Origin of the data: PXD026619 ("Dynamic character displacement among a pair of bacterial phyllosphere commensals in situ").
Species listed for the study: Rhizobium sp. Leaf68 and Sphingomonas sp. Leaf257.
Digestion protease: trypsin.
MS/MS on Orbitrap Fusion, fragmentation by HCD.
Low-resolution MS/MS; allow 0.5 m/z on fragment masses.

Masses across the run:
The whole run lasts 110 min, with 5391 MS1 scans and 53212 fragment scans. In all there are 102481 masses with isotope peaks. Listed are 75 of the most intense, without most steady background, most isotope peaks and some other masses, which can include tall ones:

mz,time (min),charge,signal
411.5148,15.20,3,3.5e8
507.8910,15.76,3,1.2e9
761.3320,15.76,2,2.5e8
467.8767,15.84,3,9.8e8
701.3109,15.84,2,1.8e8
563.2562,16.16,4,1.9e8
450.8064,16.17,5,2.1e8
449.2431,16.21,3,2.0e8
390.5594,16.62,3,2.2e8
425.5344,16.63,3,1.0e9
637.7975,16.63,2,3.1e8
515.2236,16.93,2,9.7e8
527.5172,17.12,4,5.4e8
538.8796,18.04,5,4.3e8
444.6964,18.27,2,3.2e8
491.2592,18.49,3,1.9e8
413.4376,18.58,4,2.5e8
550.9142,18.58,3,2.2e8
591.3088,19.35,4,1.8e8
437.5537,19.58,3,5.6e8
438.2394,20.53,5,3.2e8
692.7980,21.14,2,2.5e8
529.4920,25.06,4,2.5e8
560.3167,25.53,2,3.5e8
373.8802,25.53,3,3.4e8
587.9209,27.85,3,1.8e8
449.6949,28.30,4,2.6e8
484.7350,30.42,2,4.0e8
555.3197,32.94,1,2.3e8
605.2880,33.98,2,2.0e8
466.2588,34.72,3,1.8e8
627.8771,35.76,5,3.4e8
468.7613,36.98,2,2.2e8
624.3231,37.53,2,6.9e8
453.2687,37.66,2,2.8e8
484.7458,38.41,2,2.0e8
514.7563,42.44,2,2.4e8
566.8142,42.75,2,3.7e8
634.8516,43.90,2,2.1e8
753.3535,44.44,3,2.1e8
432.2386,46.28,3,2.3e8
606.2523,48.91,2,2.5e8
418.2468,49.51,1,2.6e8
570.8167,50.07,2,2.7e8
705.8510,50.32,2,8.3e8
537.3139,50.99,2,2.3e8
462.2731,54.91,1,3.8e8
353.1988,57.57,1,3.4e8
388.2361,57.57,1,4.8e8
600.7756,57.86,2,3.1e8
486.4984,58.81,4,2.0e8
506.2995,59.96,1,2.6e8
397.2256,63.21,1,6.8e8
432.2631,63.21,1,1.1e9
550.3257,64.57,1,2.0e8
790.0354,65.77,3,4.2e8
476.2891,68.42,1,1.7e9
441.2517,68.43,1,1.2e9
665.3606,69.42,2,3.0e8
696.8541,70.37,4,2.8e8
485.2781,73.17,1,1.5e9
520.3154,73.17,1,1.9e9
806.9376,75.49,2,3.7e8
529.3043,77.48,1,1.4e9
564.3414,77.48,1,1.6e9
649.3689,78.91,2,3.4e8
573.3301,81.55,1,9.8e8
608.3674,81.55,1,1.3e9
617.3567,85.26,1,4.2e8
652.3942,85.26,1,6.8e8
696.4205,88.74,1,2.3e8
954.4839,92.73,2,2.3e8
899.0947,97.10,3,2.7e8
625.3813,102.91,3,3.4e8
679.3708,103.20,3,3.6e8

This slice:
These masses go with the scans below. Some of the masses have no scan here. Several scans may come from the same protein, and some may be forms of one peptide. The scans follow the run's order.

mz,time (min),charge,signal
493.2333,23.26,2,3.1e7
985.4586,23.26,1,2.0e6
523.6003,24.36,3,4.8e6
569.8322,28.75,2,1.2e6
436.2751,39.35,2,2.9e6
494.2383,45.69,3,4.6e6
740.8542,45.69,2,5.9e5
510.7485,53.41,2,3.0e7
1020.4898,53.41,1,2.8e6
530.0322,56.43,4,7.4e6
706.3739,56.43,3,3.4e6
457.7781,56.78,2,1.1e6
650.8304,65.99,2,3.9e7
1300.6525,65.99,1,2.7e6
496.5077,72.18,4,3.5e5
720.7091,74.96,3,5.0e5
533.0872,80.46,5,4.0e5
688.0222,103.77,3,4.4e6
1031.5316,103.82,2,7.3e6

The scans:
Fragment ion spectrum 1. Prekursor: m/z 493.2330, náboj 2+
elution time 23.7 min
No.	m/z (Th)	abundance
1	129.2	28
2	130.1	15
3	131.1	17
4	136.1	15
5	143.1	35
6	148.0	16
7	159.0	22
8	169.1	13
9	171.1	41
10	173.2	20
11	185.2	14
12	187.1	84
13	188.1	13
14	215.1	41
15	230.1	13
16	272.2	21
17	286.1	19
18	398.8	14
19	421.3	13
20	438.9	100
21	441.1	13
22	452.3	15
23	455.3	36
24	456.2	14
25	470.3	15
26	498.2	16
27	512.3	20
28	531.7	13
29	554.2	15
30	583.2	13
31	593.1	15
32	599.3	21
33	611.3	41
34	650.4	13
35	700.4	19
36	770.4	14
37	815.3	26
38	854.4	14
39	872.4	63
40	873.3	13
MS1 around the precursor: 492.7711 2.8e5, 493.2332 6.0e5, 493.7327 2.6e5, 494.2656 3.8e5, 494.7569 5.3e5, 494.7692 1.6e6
Annotated peaks: 148.0: y1 +E, 512.3: y5, 599.3: y6 +S, 700.4: y7 +T, 815.3: y8 +D, 872.4: y9 +G, 171.1: b2 +LG, 286.1: b3 +D, 611.3: b6 +TSH, 187.1: y2-H2O, 854.4: y9-H2O, 143.1: a2, 583.2: a6, 873.3: y9 isotope
Candidates, best first:
  LGDTSHLGGE (almost certain)

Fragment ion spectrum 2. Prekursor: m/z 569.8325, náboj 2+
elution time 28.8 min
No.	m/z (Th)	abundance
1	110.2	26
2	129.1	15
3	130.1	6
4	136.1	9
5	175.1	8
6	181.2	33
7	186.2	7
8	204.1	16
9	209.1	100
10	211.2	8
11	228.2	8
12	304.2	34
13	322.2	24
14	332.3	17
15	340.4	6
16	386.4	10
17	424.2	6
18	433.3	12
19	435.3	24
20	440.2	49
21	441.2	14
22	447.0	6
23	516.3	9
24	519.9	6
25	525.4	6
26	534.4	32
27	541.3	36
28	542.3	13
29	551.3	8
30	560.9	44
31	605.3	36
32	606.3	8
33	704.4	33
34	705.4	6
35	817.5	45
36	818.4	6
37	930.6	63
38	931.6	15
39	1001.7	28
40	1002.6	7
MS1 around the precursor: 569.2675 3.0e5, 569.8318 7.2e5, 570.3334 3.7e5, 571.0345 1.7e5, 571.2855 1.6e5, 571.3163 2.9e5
Annotated peaks: 204.1: y2 +GK, 332.3: y4 +GA, 433.3: y5 +T, 605.3: y7 +AT, 704.4: y8 +V, 817.5: y9 +L, 930.6: y10 +L, 1001.7: y11 +A, 209.1: b2 +HA, 322.2: b3 +L, 435.3: b4 +L, 129.1: y1-H2O, 186.2: y2-H2O, 304.2: b3-H2O, 181.2: a2, 516.3: b5-H2O or y6-H2O, 534.4: b5 or y6, 560.9: parent-H2O²⁺, 606.3: y7 isotope, 705.4: y8 isotope, 818.4: y9 isotope, 931.6: y10 isotope, 1002.6: y11 isotope
Candidates, best first:
  HALLVATTGAGK (almost certain)

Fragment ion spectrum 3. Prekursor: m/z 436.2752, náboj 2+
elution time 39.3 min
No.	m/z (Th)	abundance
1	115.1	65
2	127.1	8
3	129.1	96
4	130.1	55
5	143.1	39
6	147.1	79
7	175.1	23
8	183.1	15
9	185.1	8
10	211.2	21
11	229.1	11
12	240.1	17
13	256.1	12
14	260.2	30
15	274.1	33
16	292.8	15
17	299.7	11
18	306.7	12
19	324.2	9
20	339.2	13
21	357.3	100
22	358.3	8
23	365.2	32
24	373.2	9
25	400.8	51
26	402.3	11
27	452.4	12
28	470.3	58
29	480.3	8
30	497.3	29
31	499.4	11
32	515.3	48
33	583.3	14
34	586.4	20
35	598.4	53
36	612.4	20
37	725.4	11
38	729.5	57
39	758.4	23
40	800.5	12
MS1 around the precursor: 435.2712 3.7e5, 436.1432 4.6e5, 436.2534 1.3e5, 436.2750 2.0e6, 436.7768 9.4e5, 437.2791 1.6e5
Annotated peaks: 147.1: y1 +K, 260.2: y2 +I, 357.3: y3 +P, 470.3: y4 +L, 598.4: y5 +K, 299.7: y5²⁺, 729.5: y6 +M, 365.2: y6²⁺, 800.5: y7 +A, 400.8: y7²⁺, 143.1: b2 +AA, 274.1: b3 +M, 402.3: b4 +K, 515.3: b5 +L, 612.4: b6 +P, 306.7: b6²⁺, 725.4: b7 +I, 129.1: y1-H2O, 339.2: y3-H2O, 452.4: y4-H2O, 256.1: b3-H2O, 497.3: b5-H2O, 115.1: a2, 358.3: y3 isotope
Candidates, best first:
  AAMKLPIK (almost certain)

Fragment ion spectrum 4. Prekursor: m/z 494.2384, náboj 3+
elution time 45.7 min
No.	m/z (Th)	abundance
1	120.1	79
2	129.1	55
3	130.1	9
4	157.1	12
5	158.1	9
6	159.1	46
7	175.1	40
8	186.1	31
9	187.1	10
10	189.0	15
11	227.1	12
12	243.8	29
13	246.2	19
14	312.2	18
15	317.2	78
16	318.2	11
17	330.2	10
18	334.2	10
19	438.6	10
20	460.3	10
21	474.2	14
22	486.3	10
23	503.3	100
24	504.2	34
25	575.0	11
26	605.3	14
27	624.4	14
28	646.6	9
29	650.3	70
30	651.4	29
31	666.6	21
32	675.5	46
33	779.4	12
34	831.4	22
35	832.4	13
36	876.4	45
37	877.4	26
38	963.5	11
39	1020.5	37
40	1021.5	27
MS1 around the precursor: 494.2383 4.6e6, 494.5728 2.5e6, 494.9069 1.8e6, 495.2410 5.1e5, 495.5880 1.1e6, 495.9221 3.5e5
Annotated peaks: 175.1: y1 +R, 246.2: y2 +A, 317.2: y3 +A, 503.3: y4 +W, 650.3: y5 +F, 779.4: y6 +E, 876.4: y7 +P, 438.6: y7²⁺, 963.5: y8 +S, 1020.5: y9 +G, 575.0: y10²⁺ +K, 675.5: y13²⁺ +GSG, 189.0: b2 +MG, 605.3: b7, 831.4: b9 +PE, 157.1: y1-H2O, 486.3: y4-NH3, 666.6: y13-H2O²⁺, 120.1: imm. F, 159.1: imm. W, 504.2: y4 isotope, 651.4: y5 isotope, 832.4: b9 isotope, 877.4: y7 isotope, 1021.5: y9 isotope
Candidates, best first:
  MGSGKGSPEFWAAR (almost certain)

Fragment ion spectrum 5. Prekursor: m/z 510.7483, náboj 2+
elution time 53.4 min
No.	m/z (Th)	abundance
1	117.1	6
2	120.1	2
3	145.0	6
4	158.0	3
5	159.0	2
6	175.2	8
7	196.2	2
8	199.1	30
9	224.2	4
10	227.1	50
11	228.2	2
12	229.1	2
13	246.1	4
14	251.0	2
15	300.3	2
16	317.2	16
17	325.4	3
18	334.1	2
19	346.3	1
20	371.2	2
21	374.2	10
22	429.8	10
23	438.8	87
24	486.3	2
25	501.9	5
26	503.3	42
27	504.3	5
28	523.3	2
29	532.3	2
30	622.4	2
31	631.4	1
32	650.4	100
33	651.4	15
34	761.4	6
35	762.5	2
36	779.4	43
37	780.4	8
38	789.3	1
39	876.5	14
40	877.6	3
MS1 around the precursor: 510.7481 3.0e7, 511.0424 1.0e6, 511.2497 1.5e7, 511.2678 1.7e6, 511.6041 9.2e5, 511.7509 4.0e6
Against scan 4, this peptide measures about 460.21 Da lighter. Recurring here: that scan's y1, y2, y3, y4, y5, y6, y7 and y7²⁺. Shifted by that mass: that scan's b7 to 145.0 (b2 here), b9 to 371.2 (b4 here).
Annotated peaks: 175.2: y1 +R, 246.1: y2 +A, 317.2: y3 +A, 503.3: y4 +W, 650.4: y5 +F, 779.4: y6 +E, 876.5: y7 +P, 438.8: y7²⁺, 145.0: b2 +GS, 371.2: b4 +PE, 158.0: y1-NH3, 761.4: y6-H2O, 429.8: y7-H2O²⁺, 224.2: b3-H2O, 117.1: a2, 501.9: parent-H2O²⁺, 120.1: imm. F, 504.3: y4 isotope, 651.4: y5 isotope, 780.4: y6 isotope, 877.6: y7 isotope
Candidates, best first:
  GSPEFWAAR (almost certain)

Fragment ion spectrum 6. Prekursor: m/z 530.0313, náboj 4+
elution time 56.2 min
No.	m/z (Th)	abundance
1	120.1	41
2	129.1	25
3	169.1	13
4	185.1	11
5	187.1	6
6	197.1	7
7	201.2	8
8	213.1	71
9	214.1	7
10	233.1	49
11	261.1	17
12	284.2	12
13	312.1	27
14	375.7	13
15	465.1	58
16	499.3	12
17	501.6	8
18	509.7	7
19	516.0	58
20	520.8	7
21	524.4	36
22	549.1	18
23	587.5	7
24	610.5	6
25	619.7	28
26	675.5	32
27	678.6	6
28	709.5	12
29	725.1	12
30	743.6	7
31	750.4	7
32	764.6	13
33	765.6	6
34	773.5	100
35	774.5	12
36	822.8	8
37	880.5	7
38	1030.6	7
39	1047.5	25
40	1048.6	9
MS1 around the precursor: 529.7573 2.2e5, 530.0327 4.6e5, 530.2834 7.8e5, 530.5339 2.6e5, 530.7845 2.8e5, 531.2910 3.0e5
Annotated peaks: 375.7: y7²⁺, 1047.5: y10 +PAE, 524.4: y10²⁺, 675.5: y13²⁺ +SSK, 773.5: y15²⁺ +PV, 516.0: y15³⁺, 822.8: y16²⁺ +V, 549.1: y16³⁺, 880.5: y17²⁺ +D, 587.5: y17³⁺, 261.1: b2 +IF, 129.1: y1-H2O, 187.1: y2-NH3, 1030.6: y10-NH3, 764.6: y15-H2O²⁺, 233.1: a2, 619.7: b12²⁺ or y18³⁺, 725.1: y14²⁺ or b14-H2O²⁺, 120.1: imm. F, 1048.6: y10 isotope
Candidates, best first:
  IFPDVPVSSKPAEVRM[Oxidation]GSGK (highly likely)

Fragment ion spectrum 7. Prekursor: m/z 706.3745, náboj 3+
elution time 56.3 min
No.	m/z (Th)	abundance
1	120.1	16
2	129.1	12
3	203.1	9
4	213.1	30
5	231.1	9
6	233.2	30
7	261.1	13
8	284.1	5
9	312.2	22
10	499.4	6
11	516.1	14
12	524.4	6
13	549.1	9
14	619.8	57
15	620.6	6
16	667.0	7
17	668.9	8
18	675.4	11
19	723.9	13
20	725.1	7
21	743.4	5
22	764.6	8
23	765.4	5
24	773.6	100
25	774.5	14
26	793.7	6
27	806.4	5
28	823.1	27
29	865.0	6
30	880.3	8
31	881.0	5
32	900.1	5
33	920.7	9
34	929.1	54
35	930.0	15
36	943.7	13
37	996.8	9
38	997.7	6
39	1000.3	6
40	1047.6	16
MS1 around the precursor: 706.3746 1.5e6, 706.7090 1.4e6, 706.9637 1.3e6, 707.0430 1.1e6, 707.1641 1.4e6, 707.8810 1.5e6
Same neutral mass as scan 6, in a different charge state and at about the same time. Recurring here: scan 6's b2, y10, y10²⁺, y15²⁺, y16²⁺, y16³⁺ and y17²⁺.
Annotated peaks: 1047.6: y10, 524.4: y10²⁺, 773.6: y15²⁺, 823.1: y16²⁺ +V, 549.1: y16³⁺, 880.3: y17²⁺ +D, 929.1: y18²⁺ +P, 668.9: y19³⁺ +F, 261.1: b2 +IF, 129.1: y1-H2O, 764.6: y15-H2O²⁺, 233.2: a2, 516.1: y15³⁺ or y10-NH3²⁺, 619.8: b12²⁺ or y18³⁺, 675.4: y13²⁺ or b13-H2O²⁺, 120.1: imm. F
Candidates, best first:
  IFPDVPVSSKPAEVRM[Oxidation]GSGK (highly likely)

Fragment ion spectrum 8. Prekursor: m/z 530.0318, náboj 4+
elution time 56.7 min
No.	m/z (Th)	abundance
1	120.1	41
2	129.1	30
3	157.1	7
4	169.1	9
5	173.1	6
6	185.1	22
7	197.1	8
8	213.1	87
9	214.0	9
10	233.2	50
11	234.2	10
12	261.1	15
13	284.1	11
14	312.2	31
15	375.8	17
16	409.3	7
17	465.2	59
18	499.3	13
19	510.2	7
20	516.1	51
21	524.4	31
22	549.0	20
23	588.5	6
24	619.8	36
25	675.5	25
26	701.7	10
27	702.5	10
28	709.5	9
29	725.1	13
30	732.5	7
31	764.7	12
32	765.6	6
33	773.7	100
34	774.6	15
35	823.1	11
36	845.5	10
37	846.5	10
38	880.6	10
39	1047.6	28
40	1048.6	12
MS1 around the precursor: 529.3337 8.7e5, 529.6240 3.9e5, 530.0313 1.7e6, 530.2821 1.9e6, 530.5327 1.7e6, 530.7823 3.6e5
The same precursor as scan 6 and at about the same time. Shared peaks include scan 6's y7²⁺, y10, y10²⁺, y15²⁺, y15³⁺, y16²⁺, y16³⁺ and y17²⁺.
Annotated peaks: 375.8: y7²⁺, 1047.6: y10 +PAE, 524.4: y10²⁺, 588.5: y11²⁺ +K, 773.7: y15²⁺, 516.1: y15³⁺, 823.1: y16²⁺ +V, 549.0: y16³⁺, 880.6: y17²⁺ +D, 261.1: b2 +IF, 129.1: y1-H2O, 732.5: y7-H2O, 233.2: a2, 619.8: b12²⁺ or y18³⁺, 675.5: y13²⁺ or b13-H2O²⁺, 725.1: y14²⁺ or b14-H2O²⁺, 120.1: imm. F, 1048.6: y10 isotope
Candidates, best first:
  IFPDVPVSSKPAEVRM[Oxidation]GSGK (almost certain)

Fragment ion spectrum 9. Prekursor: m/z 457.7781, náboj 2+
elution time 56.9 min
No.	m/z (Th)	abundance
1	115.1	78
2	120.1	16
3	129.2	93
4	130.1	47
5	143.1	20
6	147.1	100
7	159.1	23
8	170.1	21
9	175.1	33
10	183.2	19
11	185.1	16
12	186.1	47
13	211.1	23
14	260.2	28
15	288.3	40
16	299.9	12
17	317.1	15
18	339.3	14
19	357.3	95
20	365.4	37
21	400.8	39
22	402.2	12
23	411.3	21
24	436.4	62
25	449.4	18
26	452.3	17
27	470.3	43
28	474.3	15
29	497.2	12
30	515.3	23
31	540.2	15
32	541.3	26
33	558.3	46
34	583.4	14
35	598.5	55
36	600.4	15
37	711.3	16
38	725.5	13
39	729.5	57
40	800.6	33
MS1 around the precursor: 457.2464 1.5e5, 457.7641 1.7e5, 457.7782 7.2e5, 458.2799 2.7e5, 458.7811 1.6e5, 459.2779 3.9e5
Compared with scan 3, this peptide measures about 43.01 Da heavier. Recurring here: that scan's y3, y4, y5, y5²⁺, y6, y6²⁺, y7 and y7²⁺. Moved by the same mass: that scan's b2 to 186.1, b3 to 317.1, b5 to 558.3.
Annotated peaks: 147.1: y1 +K, 260.2: y2 +I, 357.3: y3 +P, 470.3: y4 +L, 598.5: y5 +K, 299.9: y5²⁺, 729.5: y6 +M, 365.4: y6²⁺, 800.6: y7 +A, 400.8: y7²⁺, 115.1: b1 +[Carbamyl]-A, 186.1: b2 +A, 317.1: b3 +M, 558.3: b5 +KL, 129.2: y1-H2O, 339.3: y3-H2O, 452.3: y4-H2O, 540.2: b5-H2O, 541.3: b5-NH3
Candidates, best first:
  [Carbamyl]-AAMKLPIK (highly likely)

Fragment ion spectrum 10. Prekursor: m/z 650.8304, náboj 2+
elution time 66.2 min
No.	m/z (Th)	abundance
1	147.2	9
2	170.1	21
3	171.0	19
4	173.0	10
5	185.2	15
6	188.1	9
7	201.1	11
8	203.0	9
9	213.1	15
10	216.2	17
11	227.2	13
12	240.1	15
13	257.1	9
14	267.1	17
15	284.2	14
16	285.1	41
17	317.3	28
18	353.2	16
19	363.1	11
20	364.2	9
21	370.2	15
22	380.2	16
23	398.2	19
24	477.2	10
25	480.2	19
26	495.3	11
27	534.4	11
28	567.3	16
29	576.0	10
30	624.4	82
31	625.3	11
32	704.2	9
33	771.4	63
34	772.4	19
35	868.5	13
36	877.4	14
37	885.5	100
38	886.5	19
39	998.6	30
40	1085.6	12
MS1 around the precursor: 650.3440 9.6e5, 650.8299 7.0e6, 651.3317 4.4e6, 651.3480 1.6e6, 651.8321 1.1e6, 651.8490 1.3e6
Annotated peaks: 147.2: y1 +K, 317.3: y3 +GL, 480.2: y4 +Y, 567.3: y5 +S, 624.4: y6 +G, 771.4: y7 +F, 885.5: y8 +N, 998.6: y9 +L, 1085.6: y10 +S, 216.2: b3 +GGT, 285.1: b4-H2O, 398.2: b5-H2O, 188.1: a3, 625.3: y6 isotope, 772.4: y7 isotope, 886.5: y8 isotope
Candidates, best first:
  GGTSLNFGSYGLK (almost certain)

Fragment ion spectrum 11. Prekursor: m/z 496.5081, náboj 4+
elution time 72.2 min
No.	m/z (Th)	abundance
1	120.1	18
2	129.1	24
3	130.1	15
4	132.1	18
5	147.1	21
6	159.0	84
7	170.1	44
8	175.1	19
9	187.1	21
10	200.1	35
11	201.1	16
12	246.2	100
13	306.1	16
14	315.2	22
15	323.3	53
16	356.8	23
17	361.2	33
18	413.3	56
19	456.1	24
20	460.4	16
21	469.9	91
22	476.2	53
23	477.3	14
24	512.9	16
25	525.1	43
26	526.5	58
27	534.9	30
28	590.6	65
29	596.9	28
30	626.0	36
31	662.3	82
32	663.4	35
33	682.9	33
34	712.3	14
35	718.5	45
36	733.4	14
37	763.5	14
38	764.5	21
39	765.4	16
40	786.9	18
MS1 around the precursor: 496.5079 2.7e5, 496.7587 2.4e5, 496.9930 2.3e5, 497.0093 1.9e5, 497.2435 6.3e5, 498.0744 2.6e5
Annotated peaks: 175.1: y1 +R, 246.2: y2 +A, 361.2: y3 +D, 476.2: y4 +D, 662.3: y5 +W, 733.4: y6 +A, 712.3: b6, 356.8: b6²⁺, 413.3: b7²⁺ +L, 469.9: b8²⁺ +L, 526.5: b9²⁺ +L, 590.6: b10²⁺ +Q, 626.0: b11²⁺ +A, 159.0: imm. W, 477.3: y4 isotope, 663.4: y5 isotope
Candidates, best first:
  KYEPGHLLLQAAWDDAR (almost certain)

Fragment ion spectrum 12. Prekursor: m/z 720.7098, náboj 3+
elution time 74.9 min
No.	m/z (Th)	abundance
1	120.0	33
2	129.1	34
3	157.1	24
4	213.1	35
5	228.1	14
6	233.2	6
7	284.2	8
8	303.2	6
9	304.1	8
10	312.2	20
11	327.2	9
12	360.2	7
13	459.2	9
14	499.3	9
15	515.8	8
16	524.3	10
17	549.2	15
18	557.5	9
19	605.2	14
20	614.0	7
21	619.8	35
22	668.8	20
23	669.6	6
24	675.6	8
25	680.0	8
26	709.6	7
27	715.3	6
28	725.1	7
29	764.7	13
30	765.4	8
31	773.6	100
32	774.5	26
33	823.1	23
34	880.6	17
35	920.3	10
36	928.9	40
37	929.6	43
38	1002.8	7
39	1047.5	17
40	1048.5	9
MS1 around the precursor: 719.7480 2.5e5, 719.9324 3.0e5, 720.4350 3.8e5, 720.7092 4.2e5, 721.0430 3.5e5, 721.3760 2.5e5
Annotated peaks: 1047.5: y10, 524.3: y10²⁺, 675.6: y13²⁺ +SSK, 725.1: y14²⁺ +V, 773.6: y15²⁺ +P, 823.1: y16²⁺ +V, 549.2: y16³⁺, 880.6: y17²⁺ +D, 928.9: y18²⁺ +P, 619.8: y18³⁺, 1002.8: y19²⁺ +F, 668.8: y19³⁺, 157.1: b1 +[Carbamyl]-I, 304.1: b2 +F, 557.5: b10²⁺, 605.2: b16³⁺, 129.1: a1 or y1-H2O, 120.0: imm. F, 1048.5: y10 isotope
Candidates, best first:
  [Carbamyl]-IFPDVPVSSKPAEVRM[Oxidation]GSGK (less likely)

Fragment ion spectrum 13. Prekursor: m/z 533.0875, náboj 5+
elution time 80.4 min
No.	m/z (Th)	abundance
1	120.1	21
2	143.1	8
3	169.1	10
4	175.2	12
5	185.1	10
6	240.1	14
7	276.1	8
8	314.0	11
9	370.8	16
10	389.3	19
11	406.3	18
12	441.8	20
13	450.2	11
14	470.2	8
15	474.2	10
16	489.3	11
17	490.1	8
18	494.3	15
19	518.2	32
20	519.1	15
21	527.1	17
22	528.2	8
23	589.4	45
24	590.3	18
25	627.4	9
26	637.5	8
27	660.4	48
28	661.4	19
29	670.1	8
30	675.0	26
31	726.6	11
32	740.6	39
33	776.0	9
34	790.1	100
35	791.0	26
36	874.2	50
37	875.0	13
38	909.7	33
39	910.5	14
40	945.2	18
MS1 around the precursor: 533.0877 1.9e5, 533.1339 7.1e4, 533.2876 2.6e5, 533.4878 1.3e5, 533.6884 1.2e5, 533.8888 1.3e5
Annotated peaks: 175.2: y1 +R, 276.1: y2 +T, 389.3: y3 +L, 518.2: y4 +E, 589.4: y5 +A, 660.4: y6 +A, 627.4: b5, 370.8: b6²⁺ +L, 406.3: b7²⁺ +A, 441.8: b8²⁺ +A, 675.0: b14²⁺, 740.6: b15²⁺ +M, 790.1: b16²⁺ +V, 527.1: b16³⁺, 874.2: b18²⁺ +PA, 909.7: b19²⁺ +A, 945.2: b20²⁺ +A, 494.3: b15³⁺ or y10²⁺, 120.1: imm. F, 519.1: y4 isotope, 590.3: y5 isotope, 661.4: y6 isotope
Candidates, best first:
  SRHFVLAAGGTGGHMVPAAALAAELTR (almost certain)

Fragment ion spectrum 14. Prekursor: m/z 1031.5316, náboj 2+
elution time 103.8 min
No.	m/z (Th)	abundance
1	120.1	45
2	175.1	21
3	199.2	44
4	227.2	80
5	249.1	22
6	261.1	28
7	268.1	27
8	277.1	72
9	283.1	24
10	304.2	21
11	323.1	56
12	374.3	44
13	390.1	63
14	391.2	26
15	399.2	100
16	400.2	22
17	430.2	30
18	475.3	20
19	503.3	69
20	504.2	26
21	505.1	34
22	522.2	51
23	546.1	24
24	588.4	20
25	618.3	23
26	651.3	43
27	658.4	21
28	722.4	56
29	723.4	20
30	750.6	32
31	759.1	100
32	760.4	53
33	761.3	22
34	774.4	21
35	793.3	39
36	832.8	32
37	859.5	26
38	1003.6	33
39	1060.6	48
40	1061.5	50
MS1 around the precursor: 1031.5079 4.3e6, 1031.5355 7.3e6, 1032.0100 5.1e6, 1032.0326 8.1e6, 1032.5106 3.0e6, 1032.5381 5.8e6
Annotated peaks: 175.1: y1 +R, 304.2: y2 +E, 522.2: y4 +AF, 651.3: y5 +E, 722.4: y6 +A, 793.3: y7 +A, 1003.6: y9 +PL, 1060.6: y10 +G, 227.2: b2 +IL, 374.3: b3 +F, 503.3: b4 +E, 199.2: a2, 475.3: a4, 859.5: a8, 588.4: a5 or y11²⁺, 120.1: imm. F, 723.4: y6 isotope
Candidates, best first:
  ILFELDGVDGPLAAEAFER (almost certain)

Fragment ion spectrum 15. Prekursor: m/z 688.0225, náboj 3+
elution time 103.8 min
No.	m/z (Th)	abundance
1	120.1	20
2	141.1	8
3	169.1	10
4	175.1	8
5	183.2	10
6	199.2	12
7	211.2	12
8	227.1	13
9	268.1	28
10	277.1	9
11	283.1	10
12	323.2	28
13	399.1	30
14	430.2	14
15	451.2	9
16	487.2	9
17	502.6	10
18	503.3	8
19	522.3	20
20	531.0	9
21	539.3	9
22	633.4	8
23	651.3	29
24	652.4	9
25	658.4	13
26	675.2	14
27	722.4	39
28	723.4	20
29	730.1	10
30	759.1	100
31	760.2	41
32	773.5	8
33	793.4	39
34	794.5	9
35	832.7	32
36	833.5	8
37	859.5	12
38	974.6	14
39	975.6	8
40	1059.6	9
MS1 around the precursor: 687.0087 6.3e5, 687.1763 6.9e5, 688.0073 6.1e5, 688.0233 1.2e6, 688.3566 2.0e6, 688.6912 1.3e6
The same neutral mass as scan 14, in a different charge state and at about the same time. Recurring here: scan 14's b2, b4, y1, y4, y5, y6 and y7.
Annotated peaks: 175.1: y1 +R, 451.2: y3 +FE, 522.3: y4 +A, 651.3: y5 +E, 722.4: y6 +A, 793.4: y7 +A, 502.6: y9²⁺ +PL, 531.0: y10²⁺ +G, 227.1: b2 +IL, 503.3: b4 +FE, 1059.6: b10, 633.4: y5-H2O, 199.2: a2, 120.1: imm. F, 652.4: y5 isotope, 723.4: y6 isotope, 794.5: y7 isotope
Candidates, best first:
  ILFELDGVDGPLAAEAFER (almost certain)

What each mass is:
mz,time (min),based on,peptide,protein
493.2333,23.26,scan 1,LGDTSHLGGE,rplP
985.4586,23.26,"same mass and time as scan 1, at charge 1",LGDTSHLGGE,rplP
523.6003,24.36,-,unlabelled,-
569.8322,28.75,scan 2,HALLVATTGAGK,Ligase-associated DNA damage response DEXH box helicase (A0A7Y7US00)
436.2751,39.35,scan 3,AAMKLPIK,rplP
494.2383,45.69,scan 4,MGSGKGSPEFWAAR,rplP
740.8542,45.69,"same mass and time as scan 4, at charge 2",MGSGKGSPEFWAAR,rplP
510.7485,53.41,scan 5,GSPEFWAAR,rplP
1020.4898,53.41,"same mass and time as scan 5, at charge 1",GSPEFWAAR,rplP
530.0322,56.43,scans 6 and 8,IFPDVPVSSKPAEVRM[Oxidation]GSGK,rplP
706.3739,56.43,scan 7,IFPDVPVSSKPAEVRM[Oxidation]GSGK,rplP
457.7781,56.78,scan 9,[Carbamyl]-AAMKLPIK,rplP
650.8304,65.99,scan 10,GGTSLNFGSYGLK,rplP
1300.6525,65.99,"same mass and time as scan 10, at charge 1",GGTSLNFGSYGLK,rplP
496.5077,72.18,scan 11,KYEPGHLLLQAAWDDAR,Ligase-associated DNA damage response DEXH box helicase (A0A7Y7US00)
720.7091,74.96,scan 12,[Carbamyl]-IFPDVPVSSKPAEVRM[Oxidation]GSGK (only a guess),"rplP, if the peptide is right"
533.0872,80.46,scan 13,SRHFVLAAGGTGGHMVPAAALAAELTR,murG
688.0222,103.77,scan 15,ILFELDGVDGPLAAEAFER,rplP
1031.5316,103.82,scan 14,ILFELDGVDGPLAAEAFER,rplP

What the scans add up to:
- Scans 1, 3, 4, 5, 6, 7, 8, 9, 10, 14 and 15: 7 peptides of Large ribosomal subunit protein uL16 (rplP, A0A147IT87, Sphingomonas sanguinis). These scans cover residues 23-35, 68-96, 102-128 and 135-144 of its 144 residues. Scan 12 may belong here too.
- Scans 2 and 11: 2 peptides of Ligase-associated DNA damage response DEXH box helicase (HLV41_09035, A0A7Y7US00, Sphingomonas sanguinis). These scans cover residues 37-48 and 720-736 of its 803 residues.